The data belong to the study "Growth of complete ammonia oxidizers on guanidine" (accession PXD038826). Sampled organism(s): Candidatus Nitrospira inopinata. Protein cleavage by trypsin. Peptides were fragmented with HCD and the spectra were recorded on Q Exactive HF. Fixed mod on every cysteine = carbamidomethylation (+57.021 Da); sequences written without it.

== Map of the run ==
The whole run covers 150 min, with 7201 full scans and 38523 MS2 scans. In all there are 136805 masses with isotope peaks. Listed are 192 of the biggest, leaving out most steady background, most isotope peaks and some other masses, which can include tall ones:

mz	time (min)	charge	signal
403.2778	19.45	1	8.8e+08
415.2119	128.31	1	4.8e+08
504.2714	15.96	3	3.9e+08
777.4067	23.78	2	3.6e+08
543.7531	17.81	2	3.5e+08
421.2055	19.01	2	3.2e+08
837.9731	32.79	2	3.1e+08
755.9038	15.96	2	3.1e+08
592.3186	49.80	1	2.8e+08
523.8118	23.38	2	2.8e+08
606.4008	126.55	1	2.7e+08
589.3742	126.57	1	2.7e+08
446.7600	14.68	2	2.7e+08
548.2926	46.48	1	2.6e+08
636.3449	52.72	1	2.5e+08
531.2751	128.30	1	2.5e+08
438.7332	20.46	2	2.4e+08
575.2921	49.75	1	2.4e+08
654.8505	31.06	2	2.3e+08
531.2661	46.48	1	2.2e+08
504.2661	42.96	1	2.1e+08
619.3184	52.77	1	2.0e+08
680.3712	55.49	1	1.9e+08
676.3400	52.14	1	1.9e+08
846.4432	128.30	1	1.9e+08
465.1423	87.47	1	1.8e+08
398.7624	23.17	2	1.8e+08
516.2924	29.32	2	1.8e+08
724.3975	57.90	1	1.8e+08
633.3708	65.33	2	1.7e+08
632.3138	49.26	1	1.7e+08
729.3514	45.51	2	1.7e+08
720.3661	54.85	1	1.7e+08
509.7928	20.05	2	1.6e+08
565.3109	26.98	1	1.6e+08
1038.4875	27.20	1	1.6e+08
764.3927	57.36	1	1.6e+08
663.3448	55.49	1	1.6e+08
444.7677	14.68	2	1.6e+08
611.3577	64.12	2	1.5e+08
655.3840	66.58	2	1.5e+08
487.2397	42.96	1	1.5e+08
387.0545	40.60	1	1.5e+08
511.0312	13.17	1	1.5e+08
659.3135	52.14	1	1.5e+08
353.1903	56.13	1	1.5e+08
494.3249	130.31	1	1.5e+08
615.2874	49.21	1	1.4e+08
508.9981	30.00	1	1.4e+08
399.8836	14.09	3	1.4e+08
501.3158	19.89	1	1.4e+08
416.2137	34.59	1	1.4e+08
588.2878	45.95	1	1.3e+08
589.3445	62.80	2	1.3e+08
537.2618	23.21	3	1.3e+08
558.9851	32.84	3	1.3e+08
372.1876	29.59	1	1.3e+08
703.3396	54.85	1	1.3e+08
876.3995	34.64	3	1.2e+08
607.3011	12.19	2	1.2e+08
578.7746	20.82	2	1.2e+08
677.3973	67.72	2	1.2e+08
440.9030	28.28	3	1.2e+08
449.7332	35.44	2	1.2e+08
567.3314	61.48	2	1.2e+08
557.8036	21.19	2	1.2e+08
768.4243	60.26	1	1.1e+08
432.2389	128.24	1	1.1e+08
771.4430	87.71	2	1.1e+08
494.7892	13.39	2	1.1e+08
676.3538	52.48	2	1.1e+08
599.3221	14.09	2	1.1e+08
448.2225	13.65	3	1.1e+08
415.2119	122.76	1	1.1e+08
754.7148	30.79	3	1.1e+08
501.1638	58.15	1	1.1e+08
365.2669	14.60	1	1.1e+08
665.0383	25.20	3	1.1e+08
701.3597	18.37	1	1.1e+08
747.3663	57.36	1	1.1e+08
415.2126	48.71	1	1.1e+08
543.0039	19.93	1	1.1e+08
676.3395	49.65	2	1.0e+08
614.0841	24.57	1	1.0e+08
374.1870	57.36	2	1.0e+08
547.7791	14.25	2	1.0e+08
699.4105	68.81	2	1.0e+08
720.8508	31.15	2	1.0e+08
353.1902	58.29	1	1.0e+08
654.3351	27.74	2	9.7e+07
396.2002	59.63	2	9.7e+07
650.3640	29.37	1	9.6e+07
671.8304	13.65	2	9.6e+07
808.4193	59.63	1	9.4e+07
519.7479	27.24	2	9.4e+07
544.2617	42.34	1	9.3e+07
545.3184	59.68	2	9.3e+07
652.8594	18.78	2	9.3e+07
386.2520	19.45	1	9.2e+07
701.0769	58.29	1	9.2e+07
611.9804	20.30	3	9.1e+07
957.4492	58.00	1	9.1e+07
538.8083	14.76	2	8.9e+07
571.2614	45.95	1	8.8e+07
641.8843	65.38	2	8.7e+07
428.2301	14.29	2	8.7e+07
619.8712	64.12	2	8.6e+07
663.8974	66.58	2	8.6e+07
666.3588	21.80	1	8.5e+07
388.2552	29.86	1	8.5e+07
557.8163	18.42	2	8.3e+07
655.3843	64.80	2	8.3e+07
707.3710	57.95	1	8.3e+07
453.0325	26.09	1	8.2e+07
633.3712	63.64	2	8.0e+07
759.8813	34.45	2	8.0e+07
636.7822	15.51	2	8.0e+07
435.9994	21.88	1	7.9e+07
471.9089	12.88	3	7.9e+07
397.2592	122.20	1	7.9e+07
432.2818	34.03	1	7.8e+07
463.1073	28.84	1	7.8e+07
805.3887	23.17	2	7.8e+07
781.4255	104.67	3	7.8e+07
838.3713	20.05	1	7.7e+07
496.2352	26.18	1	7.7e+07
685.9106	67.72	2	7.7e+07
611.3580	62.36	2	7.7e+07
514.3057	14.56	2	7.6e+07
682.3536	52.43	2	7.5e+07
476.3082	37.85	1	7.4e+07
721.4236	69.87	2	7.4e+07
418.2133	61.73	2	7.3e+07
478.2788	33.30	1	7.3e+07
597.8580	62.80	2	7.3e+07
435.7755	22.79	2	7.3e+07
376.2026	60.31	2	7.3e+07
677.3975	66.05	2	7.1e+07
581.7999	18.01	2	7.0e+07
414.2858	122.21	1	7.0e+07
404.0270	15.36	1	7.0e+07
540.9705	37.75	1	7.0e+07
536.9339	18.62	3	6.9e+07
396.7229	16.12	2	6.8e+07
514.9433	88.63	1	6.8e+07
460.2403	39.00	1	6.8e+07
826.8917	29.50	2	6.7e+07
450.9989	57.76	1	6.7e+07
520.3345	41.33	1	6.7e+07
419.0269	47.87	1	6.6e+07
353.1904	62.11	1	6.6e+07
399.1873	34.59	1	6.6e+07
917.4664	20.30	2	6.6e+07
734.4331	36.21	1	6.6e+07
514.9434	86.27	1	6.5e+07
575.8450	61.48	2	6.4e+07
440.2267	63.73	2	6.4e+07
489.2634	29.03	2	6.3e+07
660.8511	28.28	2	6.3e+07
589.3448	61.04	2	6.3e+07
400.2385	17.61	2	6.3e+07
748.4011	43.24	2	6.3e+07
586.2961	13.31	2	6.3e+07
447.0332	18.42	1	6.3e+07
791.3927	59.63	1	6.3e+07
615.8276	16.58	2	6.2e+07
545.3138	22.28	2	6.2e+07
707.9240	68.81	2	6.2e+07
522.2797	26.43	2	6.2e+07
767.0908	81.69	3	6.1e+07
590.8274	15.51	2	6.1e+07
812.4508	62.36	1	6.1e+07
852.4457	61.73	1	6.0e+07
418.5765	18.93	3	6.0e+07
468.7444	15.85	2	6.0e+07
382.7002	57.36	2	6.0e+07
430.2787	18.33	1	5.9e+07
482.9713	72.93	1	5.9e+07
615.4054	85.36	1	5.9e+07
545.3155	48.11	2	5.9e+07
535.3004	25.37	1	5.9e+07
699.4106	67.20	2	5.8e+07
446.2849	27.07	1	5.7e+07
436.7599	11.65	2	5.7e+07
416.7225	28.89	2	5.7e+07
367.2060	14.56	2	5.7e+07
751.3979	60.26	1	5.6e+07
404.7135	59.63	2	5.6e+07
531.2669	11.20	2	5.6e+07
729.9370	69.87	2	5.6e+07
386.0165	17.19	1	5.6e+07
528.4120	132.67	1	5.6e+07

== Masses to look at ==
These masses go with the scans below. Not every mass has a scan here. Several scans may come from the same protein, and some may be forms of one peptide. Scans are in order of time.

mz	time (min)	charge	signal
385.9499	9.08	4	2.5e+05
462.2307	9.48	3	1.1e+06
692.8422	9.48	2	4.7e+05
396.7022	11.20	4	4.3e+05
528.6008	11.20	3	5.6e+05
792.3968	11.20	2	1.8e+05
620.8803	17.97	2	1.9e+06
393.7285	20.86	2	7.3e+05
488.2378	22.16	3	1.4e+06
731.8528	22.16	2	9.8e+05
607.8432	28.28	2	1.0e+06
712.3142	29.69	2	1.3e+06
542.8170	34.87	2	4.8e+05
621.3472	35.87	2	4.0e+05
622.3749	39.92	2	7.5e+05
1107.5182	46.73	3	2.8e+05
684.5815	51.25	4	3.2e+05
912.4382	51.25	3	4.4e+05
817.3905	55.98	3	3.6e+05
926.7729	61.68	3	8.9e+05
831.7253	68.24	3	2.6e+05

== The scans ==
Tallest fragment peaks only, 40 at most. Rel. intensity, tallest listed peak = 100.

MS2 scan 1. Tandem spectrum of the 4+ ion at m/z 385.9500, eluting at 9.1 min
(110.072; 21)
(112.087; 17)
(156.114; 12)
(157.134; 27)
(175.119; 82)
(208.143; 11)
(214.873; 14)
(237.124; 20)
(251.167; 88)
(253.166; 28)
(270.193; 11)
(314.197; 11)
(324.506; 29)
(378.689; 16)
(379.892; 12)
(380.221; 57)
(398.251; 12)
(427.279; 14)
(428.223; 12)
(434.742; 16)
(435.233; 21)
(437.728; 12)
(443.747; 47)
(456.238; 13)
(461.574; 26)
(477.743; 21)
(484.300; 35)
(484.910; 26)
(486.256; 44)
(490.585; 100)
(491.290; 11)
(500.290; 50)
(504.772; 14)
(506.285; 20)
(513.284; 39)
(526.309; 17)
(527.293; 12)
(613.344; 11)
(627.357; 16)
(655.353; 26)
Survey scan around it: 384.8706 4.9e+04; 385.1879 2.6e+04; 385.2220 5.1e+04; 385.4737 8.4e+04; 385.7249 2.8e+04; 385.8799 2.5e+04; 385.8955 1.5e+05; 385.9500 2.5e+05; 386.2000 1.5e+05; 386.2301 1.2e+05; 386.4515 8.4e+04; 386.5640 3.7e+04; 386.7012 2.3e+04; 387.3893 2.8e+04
Candidate: ASEREIVHCQRR [about even, 60%]
Source protein: RNA polymerase sigma factor SigA (rpoD, A0A0S4KPI9, Candidatus Nitrospira), if the peptide is right
Labelled peaks: 110.072: imm(H) | 112.087: imm(R-17) | 175.119: y1 | 314.197: y2-17 | 378.689: y5^2 | 428.223: y6^2 | 461.574: y10^3 | 490.585: y11^3

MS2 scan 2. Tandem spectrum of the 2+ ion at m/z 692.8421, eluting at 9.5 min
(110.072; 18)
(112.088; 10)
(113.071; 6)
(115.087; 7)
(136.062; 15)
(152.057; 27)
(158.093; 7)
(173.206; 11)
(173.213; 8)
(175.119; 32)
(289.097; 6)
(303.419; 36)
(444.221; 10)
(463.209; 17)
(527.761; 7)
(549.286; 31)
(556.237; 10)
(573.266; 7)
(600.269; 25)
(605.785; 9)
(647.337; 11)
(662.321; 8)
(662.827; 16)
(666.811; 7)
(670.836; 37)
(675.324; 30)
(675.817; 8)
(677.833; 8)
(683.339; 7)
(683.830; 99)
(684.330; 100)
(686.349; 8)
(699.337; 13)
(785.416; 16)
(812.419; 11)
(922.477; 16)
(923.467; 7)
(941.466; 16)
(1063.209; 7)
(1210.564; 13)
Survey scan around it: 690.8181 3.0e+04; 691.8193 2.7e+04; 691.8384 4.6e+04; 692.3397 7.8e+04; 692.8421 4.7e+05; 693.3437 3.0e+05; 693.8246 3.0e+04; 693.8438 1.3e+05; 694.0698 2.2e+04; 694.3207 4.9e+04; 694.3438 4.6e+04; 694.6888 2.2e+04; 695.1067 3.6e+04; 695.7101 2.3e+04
Candidate: ASEREIVHCQR [almost certain, 99%]
Source protein: RNA polymerase sigma factor SigA (rpoD, A0A0S4KPI9, Candidatus Nitrospira)
Labelled peaks: 110.072: imm(H) | 112.088: imm(R-17) | 158.093: y1-17 | 175.119: y1 | 289.097: internal CQ | 444.221: b4 | 463.209: y3 | 549.286: y8^2 | 556.237: b5-17 | 573.266: b5 | 600.269: y4 | 605.785: b10^2 | 684.330: precursor-17^2 | 686.349: b6 | 699.337: y5 | 785.416: b7 | 812.419: y6 | 922.477: b8 | 941.466: y7 | 1210.564: b10

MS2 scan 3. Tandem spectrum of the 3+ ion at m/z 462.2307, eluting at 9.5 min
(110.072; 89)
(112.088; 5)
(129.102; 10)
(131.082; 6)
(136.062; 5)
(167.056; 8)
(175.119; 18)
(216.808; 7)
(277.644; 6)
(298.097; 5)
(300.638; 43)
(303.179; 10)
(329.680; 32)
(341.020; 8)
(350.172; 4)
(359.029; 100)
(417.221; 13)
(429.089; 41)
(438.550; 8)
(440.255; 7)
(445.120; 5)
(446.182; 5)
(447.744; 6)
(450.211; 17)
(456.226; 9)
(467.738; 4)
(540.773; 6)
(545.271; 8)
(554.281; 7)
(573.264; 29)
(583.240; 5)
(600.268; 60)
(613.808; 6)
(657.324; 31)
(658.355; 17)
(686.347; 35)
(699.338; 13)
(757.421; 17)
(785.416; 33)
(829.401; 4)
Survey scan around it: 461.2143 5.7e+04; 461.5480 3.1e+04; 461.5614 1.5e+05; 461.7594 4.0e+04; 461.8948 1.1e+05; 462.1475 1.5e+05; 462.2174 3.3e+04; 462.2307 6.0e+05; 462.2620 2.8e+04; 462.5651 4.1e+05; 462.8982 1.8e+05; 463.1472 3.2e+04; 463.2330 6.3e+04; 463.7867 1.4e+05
The same neutral mass as scan 2, at another charge and at about the same time. Shared peaks include that scan's b5, b6, b7, y1, y4 and y5.
Candidate: ASEREIVHCQR [almost certain, 99%]
Source protein: RNA polymerase sigma factor SigA (rpoD, A0A0S4KPI9, Candidatus Nitrospira)
Labelled peaks: 110.072: imm(H) | 112.088: imm(R-17) | 131.082: a2 | 175.119: y1 | 298.097: internal HC | 300.638: y4^2 | 303.179: y2 | 350.172: y5^2 | 438.550: y10^3 | 446.182: y3-17 | 456.226: precursor-18^3 | 540.773: y8-17^2 | 545.271: a5 | 573.264: b5 | 583.240: y4-17 | 600.268: y4 | 613.808: y9^2 | 657.324: y10^2 | 658.355: a6 | 686.347: b6 | 699.338: y5 | 757.421: a7 | 785.416: b7

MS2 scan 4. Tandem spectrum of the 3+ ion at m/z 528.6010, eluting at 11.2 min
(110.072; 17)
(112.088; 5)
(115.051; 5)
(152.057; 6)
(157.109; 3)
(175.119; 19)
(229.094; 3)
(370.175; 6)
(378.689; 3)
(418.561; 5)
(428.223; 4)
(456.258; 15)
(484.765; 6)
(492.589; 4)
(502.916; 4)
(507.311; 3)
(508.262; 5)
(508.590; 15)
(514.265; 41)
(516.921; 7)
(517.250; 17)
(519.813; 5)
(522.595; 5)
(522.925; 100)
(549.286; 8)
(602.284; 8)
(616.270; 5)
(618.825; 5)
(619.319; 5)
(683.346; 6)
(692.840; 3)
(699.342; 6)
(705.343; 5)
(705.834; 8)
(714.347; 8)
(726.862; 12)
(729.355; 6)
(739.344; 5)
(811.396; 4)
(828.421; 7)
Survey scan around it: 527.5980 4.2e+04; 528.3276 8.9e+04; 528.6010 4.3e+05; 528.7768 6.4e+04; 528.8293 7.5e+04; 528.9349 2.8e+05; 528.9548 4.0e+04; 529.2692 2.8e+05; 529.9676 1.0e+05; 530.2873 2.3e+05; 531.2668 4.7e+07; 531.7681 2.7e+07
Candidate: [Carbamyl]-ASEREIVHCQRR [highly likely, 85%]
Source protein: RNA polymerase sigma factor SigA (rpoD, A0A0S4KPI9, Candidatus Nitrospira)
Labelled peaks: 110.072: imm(H) | 112.088: imm(R-17) | 115.051: b1 | 157.109: y1-18 | 175.119: y1 | 370.175: y5-17^2 | 378.689: y5^2 | 418.561: y9^3 | 428.223: y6^2 | 484.765: y7^2 | 522.595: precursor-18^3 | 522.925: precursor-17^3 | 549.286: y8^2 | 602.284: y4-17 | 616.270: b5 | 618.825: y9-17^2 | 683.346: y10-17^2 | 705.343: b11^2 | 726.862: y11-17^2 | 729.355: b6 | 739.344: y5-17 | 811.396: b7-17 | 828.421: b7

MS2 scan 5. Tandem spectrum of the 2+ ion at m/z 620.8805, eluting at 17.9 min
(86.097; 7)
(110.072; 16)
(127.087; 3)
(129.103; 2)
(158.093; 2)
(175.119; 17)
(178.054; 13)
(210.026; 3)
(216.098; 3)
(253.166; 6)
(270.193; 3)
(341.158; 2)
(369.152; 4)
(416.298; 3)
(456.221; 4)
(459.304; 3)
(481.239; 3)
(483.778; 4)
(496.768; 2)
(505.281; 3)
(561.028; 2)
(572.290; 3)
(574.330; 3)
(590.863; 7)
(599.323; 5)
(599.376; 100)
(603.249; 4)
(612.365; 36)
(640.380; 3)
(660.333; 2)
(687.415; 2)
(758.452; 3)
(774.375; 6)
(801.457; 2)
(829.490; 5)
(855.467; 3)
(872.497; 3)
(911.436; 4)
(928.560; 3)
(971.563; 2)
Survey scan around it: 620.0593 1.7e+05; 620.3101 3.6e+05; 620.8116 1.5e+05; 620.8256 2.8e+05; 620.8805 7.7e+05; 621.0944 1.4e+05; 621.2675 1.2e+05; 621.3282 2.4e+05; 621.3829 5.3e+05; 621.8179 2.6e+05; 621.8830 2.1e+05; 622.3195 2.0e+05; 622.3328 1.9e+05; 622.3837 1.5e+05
Candidate: IRQIEAK[Carbamyl]ALR [less likely, 35%]
Source protein: RNA polymerase sigma factor SigA (rpoD, A0A0S4KPI9, Candidatus Nitrospira), if the peptide is right
Labelled peaks: 86.097: imm(L/I) | 158.093: y1-17 | 175.119: y1 | 253.166: b2-17 | 270.193: b2 | 612.365: precursor-17^2 | 640.380: b5 | 971.563: y8

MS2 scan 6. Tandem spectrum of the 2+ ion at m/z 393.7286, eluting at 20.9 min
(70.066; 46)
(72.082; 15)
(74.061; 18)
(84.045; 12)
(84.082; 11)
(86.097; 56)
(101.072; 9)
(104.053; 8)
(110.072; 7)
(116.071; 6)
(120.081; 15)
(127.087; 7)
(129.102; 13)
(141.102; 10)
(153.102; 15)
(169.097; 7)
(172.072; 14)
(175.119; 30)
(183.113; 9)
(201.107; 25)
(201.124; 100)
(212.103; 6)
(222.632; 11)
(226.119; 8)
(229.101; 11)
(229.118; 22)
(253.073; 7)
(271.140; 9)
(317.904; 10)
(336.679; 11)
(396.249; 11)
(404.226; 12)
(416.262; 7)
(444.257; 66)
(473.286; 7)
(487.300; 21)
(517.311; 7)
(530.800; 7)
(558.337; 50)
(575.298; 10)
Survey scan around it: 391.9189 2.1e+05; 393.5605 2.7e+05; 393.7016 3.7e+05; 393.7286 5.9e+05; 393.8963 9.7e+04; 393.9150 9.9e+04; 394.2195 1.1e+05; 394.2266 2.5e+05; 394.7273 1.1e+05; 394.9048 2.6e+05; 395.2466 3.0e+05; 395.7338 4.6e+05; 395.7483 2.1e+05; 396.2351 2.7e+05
Candidate: DLAAQIR [highly likely, 95%]
Source protein: RNA polymerase sigma factor SigA (rpoD, A0A0S4KPI9, Candidatus Nitrospira)
Labelled peaks: 84.045: imm(Q-17) | 86.097: imm(L/I) | 101.072: imm(Q) | 175.119: y1 | 201.124: a2 | 229.118: b2 | 271.140: internal AAQ | 416.262: y3 | 487.300: y4 | 558.337: y5

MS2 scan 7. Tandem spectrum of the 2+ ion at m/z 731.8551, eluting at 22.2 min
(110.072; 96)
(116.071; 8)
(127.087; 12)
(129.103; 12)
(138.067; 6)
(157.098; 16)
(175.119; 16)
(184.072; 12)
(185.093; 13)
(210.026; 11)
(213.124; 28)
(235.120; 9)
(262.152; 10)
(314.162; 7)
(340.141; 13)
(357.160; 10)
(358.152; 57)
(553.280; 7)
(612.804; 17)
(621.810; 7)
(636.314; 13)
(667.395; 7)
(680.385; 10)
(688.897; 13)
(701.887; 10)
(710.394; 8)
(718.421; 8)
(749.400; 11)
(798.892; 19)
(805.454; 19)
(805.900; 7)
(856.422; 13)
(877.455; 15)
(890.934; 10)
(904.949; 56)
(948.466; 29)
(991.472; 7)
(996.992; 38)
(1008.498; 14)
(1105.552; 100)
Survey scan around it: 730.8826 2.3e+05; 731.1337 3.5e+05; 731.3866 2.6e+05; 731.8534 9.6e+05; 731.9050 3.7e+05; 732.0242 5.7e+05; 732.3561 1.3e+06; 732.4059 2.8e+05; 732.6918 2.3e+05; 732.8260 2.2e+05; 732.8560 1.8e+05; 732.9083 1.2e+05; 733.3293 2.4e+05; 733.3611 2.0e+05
Candidate: YGHPMQIAMATSR [almost certain, 99%]
Source protein: UDP-glucose 6-dehydrogenase (rkpK, A0A0S4KP99, Candidatus Nitrospira)
Labelled peaks: 110.072: imm(H) | 175.119: y1 | 235.120: internal HP | 262.152: y2 | 340.141: b3-18 | 357.160: internal PMQ | 358.152: b3 | 553.280: y10^2 | 612.804: y11-18^2 | 621.810: y11^2 | 636.314: y6 | 749.400: y7 | 877.455: y8 | 991.472: y9-17 | 1008.498: y9 | 1105.552: y10

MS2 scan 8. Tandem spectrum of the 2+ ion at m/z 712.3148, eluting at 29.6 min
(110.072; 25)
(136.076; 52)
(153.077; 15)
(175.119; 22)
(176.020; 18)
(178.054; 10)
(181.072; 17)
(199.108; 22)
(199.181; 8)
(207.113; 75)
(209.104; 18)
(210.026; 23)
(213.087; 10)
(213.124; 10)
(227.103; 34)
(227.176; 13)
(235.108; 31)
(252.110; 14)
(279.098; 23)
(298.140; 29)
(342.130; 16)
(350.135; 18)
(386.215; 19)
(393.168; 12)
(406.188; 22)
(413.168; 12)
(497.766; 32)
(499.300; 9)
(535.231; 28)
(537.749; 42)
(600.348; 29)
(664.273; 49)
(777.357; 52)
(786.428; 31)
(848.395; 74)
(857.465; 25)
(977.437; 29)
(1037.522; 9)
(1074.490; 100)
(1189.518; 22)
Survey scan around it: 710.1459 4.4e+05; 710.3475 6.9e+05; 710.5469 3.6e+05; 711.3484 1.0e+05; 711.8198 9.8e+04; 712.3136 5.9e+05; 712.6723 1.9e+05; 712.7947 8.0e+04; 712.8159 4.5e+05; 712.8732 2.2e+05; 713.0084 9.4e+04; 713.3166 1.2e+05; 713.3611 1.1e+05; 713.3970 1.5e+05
Candidate: AYDPEALEEACR [almost certain, 99%]
Source protein: UDP-glucose 6-dehydrogenase (rkpK, A0A0S4KP99, Candidatus Nitrospira)
Labelled peaks: 136.076: imm(Y) | 175.119: y1 | 199.108: internal PE-28 | 207.113: a2 | 213.087: internal DP | 227.103: internal PE | 235.108: b2 | 279.098: internal YD | 298.140: internal PEA | 342.130: internal DPE | 350.135: b3 | 406.188: y3 | 413.168: internal DPEA | 535.231: y4 | 537.749: y9^2 | 664.273: y5 | 777.357: y6 | 848.395: y7 | 977.437: y8 | 1074.490: y9 | 1189.518: y10

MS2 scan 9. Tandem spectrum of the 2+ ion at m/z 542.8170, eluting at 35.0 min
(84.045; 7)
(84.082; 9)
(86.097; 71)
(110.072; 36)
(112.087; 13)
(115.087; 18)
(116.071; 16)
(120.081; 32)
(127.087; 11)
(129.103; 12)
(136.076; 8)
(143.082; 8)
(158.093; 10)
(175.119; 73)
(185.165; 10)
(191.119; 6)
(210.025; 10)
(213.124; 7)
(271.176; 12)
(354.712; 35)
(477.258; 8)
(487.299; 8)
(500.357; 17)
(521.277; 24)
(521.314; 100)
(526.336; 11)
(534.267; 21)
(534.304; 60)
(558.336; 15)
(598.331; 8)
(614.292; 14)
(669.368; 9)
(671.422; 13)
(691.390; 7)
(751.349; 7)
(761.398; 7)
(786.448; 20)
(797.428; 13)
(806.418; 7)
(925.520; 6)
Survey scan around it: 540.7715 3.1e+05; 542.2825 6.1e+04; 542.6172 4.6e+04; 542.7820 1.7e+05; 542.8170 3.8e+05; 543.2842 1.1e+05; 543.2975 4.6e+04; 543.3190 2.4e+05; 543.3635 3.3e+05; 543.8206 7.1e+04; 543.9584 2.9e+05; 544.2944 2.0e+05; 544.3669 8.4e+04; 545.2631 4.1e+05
Against scan 6, the neutral mass is about 298.18 Da heavier. The peaks in common include scan 6's y1, y4 and y5.
Candidate: [Carbamyl]-VRDLAAQIR [more likely than not, 80%]
Source protein: RNA polymerase sigma factor SigA (rpoD, A0A0S4KPI9, Candidatus Nitrospira), if the peptide is right
Labelled peaks: 84.045: imm(Q-17) | 86.097: imm(L/I) | 112.087: imm(R-17) | 115.087: a1 | 143.082: b1 | 158.093: y1-17 | 175.119: y1 | 271.176: y2-17 | 487.299: y4 | 534.304: precursor-17^2 | 558.336: y5 | 598.331: b5 | 669.368: b6 | 671.422: y6 | 786.448: y7 | 797.428: b7 | 925.520: y8-17

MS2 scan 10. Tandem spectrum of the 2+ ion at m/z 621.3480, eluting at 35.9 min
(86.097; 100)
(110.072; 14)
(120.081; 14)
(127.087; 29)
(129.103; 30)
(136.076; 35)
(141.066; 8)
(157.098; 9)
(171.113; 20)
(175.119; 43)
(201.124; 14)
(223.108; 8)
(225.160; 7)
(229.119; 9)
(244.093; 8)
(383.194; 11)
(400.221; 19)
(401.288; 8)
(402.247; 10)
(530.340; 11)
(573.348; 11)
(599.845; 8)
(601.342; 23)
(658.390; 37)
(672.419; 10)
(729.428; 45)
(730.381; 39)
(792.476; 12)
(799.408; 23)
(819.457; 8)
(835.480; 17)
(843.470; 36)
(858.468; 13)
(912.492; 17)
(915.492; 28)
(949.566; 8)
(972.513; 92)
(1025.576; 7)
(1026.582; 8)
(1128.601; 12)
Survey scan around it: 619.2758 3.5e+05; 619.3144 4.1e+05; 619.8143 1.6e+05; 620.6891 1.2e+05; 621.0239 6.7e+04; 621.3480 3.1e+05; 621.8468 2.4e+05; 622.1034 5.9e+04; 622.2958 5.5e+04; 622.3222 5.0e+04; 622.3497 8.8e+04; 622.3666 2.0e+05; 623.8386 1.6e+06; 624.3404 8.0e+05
Candidate: LGVGGEAGAELLR [almost certain, 99%]
Source protein: RNA polymerase sigma factor SigA (rpoD, A0A0S4KPI9, Candidatus Nitrospira)
Labelled peaks: 86.097: imm(L/I) | 129.103: internal GV-28 | 157.098: internal GV | 171.113: b2 | 175.119: y1 | 244.093: internal GGE | 401.288: y3 | 658.390: y6 | 729.428: y7 | 858.468: y8 | 915.492: y9 | 972.513: y10 | 1128.601: y12

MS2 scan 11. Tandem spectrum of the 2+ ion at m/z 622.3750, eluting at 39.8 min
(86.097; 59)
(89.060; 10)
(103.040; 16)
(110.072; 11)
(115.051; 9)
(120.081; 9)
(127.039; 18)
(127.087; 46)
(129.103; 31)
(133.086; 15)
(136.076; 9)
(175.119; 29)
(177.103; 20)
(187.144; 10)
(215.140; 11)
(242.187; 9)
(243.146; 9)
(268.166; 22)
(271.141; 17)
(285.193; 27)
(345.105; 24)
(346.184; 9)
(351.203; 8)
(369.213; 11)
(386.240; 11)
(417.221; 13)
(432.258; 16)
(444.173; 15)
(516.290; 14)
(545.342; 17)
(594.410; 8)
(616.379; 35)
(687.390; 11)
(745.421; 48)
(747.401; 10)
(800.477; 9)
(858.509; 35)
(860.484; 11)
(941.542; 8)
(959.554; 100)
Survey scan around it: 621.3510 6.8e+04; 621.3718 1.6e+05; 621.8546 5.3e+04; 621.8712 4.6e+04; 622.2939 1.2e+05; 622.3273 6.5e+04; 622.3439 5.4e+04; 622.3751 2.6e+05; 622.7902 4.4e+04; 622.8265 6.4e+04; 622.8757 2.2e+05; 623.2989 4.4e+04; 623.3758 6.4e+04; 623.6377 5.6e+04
Candidate: LK[Carbamyl]TLEALSAVR [highly likely, 85%]; alternatively [Carbamyl]-LKTLEALSAVR [less likely, 5%]
Source protein: RNA polymerase sigma factor SigA (rpoD, A0A0S4KPI9, Candidatus Nitrospira)
Labelled peaks for the leading candidate: 86.097: imm(L/I) | 175.119: y1 | 187.144: internal TL-28 | 215.140: internal TL | 268.166: b2-17 | 285.193: b2 | 369.213: b3-17 | 386.240: b3 | 432.258: y4 | 545.342: y5 | 616.379: y6 | 745.421: y7 | 858.509: y8 | 941.542: y9-18 | 959.554: y9

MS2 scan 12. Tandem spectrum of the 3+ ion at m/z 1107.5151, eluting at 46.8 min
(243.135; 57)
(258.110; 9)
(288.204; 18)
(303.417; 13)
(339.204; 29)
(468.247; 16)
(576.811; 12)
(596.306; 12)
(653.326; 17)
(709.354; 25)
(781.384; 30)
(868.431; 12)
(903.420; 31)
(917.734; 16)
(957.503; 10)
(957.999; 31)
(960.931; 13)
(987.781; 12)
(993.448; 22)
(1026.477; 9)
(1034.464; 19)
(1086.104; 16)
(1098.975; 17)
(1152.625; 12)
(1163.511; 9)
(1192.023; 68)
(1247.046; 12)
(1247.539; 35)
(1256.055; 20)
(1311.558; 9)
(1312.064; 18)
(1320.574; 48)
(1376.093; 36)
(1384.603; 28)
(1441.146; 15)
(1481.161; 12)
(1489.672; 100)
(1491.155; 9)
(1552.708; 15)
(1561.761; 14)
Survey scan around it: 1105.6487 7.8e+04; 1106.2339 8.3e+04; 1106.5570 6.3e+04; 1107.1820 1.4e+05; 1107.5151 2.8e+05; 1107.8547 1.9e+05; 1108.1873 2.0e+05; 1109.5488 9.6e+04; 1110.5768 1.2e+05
Candidate: EIVPIQEQGEEFDEDQQPVERDYEELR via the M+1 peak [almost certain, 99%]
Source protein: RNA polymerase sigma factor SigA (rpoD, A0A0S4KPI9, Candidatus Nitrospira)
Labelled peaks: 243.135: b2 | 258.110: internal QE | 288.204: y2 | 339.204: internal PIQ | 468.247: internal PIQE | 596.306: internal PIQEQ | 653.326: y10^2 | 709.354: y5 | 781.384: y12^2 | 903.420: y14^2 | 960.931: y15^2 | 993.448: y24^3 | 1026.477: y25^3 | 1034.464: y16^2 | 1163.511: y18^2 | 1192.023: y19^2 | 1247.046: y20-18^2 | 1247.539: y20-17^2 | 1256.055: y20^2 | 1311.558: y21-18^2 | 1312.064: y21-17^2 | 1320.574: y21^2 | 1376.093: y22-17^2 | 1384.603: y22^2 | 1441.146: y23^2 | 1481.161: y24-17^2 | 1489.672: y24^2 | 1561.761: y12

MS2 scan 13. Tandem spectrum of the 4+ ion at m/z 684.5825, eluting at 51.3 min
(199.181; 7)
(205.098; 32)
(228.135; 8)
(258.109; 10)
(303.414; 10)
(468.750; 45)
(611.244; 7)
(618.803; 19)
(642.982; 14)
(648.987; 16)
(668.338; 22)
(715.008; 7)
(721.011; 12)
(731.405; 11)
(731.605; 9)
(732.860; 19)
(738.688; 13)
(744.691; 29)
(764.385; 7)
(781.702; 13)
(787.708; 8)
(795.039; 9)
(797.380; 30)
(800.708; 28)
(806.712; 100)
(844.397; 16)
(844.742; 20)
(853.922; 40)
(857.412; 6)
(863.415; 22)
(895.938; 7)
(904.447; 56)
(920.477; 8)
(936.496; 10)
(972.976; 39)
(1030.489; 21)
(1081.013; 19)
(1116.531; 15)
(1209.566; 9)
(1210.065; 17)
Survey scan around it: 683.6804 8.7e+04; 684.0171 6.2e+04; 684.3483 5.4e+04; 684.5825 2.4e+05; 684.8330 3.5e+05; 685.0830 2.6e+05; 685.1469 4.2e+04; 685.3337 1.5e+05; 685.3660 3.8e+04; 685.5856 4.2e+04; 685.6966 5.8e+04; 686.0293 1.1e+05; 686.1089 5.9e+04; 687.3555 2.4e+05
Candidate: FGIGEATDHTLEEVGQDFEVTRER [almost certain, 99%]
Source protein: RNA polymerase sigma factor SigA (rpoD, A0A0S4KPI9, Candidatus Nitrospira)
Labelled peaks: 205.098: b2 | 228.135: internal GIG | 258.109: internal GEA | 468.750: y7^2 | 618.803: y10^2 | 648.987: y16^3 | 668.338: y11^2 | 721.011: y18^3 | 732.860: y12^2 | 744.691: y19^3 | 787.708: y20^3 | 797.380: y13^2 | 806.712: y21^3 | 853.922: y14^2 | 863.415: y23^3 | 895.938: y15-17^2 | 904.447: y15^2 | 936.496: y7 | 972.976: y16^2 | 1030.489: y17^2 | 1081.013: y18^2 | 1116.531: y19^2 | 1209.566: y21^2 | 1210.065: y21^2 isotope

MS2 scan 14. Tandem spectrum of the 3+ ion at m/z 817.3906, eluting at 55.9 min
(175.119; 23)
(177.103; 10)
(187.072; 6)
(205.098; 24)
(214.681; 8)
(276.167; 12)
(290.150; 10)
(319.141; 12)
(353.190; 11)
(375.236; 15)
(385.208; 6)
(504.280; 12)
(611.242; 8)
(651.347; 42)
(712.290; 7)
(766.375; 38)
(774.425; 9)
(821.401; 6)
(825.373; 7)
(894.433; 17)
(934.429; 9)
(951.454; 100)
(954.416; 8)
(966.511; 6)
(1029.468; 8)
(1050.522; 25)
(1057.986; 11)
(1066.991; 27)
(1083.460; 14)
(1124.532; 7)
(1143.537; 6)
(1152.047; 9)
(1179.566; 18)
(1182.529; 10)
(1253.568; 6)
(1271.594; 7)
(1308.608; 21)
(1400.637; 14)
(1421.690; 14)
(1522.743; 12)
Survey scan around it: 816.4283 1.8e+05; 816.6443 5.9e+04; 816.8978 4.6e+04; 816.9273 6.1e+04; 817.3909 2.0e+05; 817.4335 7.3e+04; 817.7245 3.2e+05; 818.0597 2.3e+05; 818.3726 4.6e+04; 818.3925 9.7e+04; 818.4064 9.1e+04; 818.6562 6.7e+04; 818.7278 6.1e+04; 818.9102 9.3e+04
Relative to scan 13, this peptide measures about 285.15 Da lighter. Shared peaks include that scan's b2. Moved by the same mass, divided by the ion's charge: scan 13's y7 to 651.347 (y5 here), y21^2 to 1066.991 (y19^2 here).
Candidate: FGIGEATDHTLEEVGQDFEVTR [almost certain, 99%]
Source protein: RNA polymerase sigma factor SigA (rpoD, A0A0S4KPI9, Candidatus Nitrospira)
Labelled peaks: 175.119: y1 | 177.103: a2 | 187.072: internal GE | 205.098: b2 | 276.167: y2 | 375.236: y3 | 504.280: y4 | 651.347: y5 | 766.375: y6 | 821.401: y14-18^2 | 894.433: y7 | 934.429: y8-17 | 951.454: y8 | 1029.468: b10 | 1050.522: y9 | 1057.986: y19-18^2 | 1066.991: y19^2 | 1124.532: b11-18 | 1143.537: y21-17^2 | 1152.047: y21^2 | 1179.566: y10 | 1271.594: b12 | 1308.608: y11 | 1400.637: b13 | 1421.690: y12 | 1522.743: y13

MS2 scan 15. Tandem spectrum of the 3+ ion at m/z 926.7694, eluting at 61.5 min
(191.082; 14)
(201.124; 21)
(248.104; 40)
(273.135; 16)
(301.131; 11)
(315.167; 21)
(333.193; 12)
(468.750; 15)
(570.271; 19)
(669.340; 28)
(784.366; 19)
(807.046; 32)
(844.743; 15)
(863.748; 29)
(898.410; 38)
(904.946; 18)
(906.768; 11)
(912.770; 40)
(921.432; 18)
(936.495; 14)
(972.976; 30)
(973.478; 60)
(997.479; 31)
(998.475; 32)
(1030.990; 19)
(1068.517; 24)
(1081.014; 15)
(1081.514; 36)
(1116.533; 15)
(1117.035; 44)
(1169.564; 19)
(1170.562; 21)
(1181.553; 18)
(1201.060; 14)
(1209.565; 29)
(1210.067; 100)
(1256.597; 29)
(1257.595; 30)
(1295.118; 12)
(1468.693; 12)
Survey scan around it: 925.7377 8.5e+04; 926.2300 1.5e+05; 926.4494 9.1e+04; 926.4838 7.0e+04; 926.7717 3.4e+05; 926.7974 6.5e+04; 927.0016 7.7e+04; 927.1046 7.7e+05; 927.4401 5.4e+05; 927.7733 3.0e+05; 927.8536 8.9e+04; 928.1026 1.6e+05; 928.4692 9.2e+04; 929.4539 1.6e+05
Candidate: [Carbamyl]-FGIGEATDHTLEEVGQDFEVTRER [about even, 40%]
Source protein: RNA polymerase sigma factor SigA (rpoD, A0A0S4KPI9, Candidatus Nitrospira), if the peptide is right
Labelled peaks: 191.082: b1 | 248.104: b2 | 333.193: a3 | 468.750: y7^2 | 936.495: y7 | 972.976: y16^2 | 973.478: y16^2 isotope | 1081.014: y18^2 | 1081.514: y18^2 isotope | 1116.533: y19^2 | 1201.060: y21-17^2 | 1209.565: y21^2 | 1257.595: y22-17^2

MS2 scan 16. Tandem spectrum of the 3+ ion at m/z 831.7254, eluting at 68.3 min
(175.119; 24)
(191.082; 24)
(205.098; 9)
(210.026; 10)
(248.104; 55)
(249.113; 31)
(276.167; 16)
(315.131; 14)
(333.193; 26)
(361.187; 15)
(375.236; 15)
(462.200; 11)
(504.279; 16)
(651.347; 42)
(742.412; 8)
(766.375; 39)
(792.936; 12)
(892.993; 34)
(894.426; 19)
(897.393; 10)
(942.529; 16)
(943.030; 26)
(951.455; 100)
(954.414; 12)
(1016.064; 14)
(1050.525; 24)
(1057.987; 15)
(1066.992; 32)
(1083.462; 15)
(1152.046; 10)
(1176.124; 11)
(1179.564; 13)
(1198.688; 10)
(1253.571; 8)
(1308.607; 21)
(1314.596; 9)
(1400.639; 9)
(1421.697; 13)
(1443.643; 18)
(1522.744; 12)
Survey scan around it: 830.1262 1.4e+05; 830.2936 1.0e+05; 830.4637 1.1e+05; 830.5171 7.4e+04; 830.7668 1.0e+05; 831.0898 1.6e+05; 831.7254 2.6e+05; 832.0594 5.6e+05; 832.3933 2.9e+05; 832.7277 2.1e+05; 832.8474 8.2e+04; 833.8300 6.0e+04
Relative to scan 14, the neutral mass is about 43.00 Da heavier. The peaks in common include scan 14's y8, y9, y10, y11, y12, y13, y19^2 and y21^2. Shifted by that mass: that scan's b2 to 248.104, b12 to 1314.596, b13 to 1443.643.
Candidate: [Carbamyl]-FGIGEATDHTLEEVGQDFEVTR [highly likely, 90%]
Source protein: RNA polymerase sigma factor SigA (rpoD, A0A0S4KPI9, Candidatus Nitrospira)
Labelled peaks: 175.119: y1 | 191.082: b1 | 248.104: b2 | 276.167: y2 | 333.193: a3 | 361.187: b3 | 375.236: y3 | 504.279: y4 | 651.347: y5 | 766.375: y6 | 894.426: y7 | 951.455: y8 | 1050.525: y9 | 1057.987: y19-18^2 | 1066.992: y19^2 | 1152.046: y21^2 | 1179.564: y10 | 1308.607: y11 | 1314.596: b12 | 1421.697: y12 | 1443.643: b13 | 1522.744: y13

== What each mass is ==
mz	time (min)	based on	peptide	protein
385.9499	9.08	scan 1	ASEREIVHCQRR (uncertain)	rpoD, if the peptide is right
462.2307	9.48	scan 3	ASEREIVHCQR	rpoD
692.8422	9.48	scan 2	ASEREIVHCQR	rpoD
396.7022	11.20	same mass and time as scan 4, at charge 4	[Carbamyl]-ASEREIVHCQRR	rpoD
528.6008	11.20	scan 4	[Carbamyl]-ASEREIVHCQRR	rpoD
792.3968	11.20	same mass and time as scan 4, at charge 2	[Carbamyl]-ASEREIVHCQRR	rpoD
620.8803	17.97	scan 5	IRQIEAK[Carbamyl]ALR (only a guess)	rpoD, if the peptide is right
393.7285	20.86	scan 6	DLAAQIR	rpoD
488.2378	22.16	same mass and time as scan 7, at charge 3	YGHPMQIAMATSR	rkpK
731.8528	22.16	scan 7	YGHPMQIAMATSR	rkpK
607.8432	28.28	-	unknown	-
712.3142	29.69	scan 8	AYDPEALEEACR	rkpK
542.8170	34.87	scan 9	[Carbamyl]-VRDLAAQIR (uncertain)	rpoD, if the peptide is right
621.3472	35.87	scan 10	LGVGGEAGAELLR	rpoD
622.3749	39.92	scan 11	LK[Carbamyl]TLEALSAVR (site uncertain)	rpoD
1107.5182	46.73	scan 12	EIVPIQEQGEEFDEDQQPVERDYEELR via the M+1 peak	rpoD
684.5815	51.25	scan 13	FGIGEATDHTLEEVGQDFEVTRER	rpoD
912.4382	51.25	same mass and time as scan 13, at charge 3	FGIGEATDHTLEEVGQDFEVTRER	rpoD
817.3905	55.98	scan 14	FGIGEATDHTLEEVGQDFEVTR	rpoD
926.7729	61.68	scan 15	[Carbamyl]-FGIGEATDHTLEEVGQDFEVTRER (only a guess)	rpoD, if the peptide is right
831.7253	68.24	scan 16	[Carbamyl]-FGIGEATDHTLEEVGQDFEVTR	rpoD

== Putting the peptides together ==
- Scans 2, 3, 4, 6, 10, 11, 12, 13, 14 and 16: 8 peptides of RNA polymerase sigma factor SigA (rpoD, A0A0S4KPI9, Candidatus Nitrospira). These scans cover residues 169-206, 266-297 and 554-577 of its 605 residues. Scans 1, 5, 9 and 15 may belong here too.
- Scans 7 and 8: 2 peptides of UDP-glucose 6-dehydrogenase (rkpK, A0A0S4KP99, Candidatus Nitrospira). These scans cover residues 278-290 and 350-361 of its 441 residues.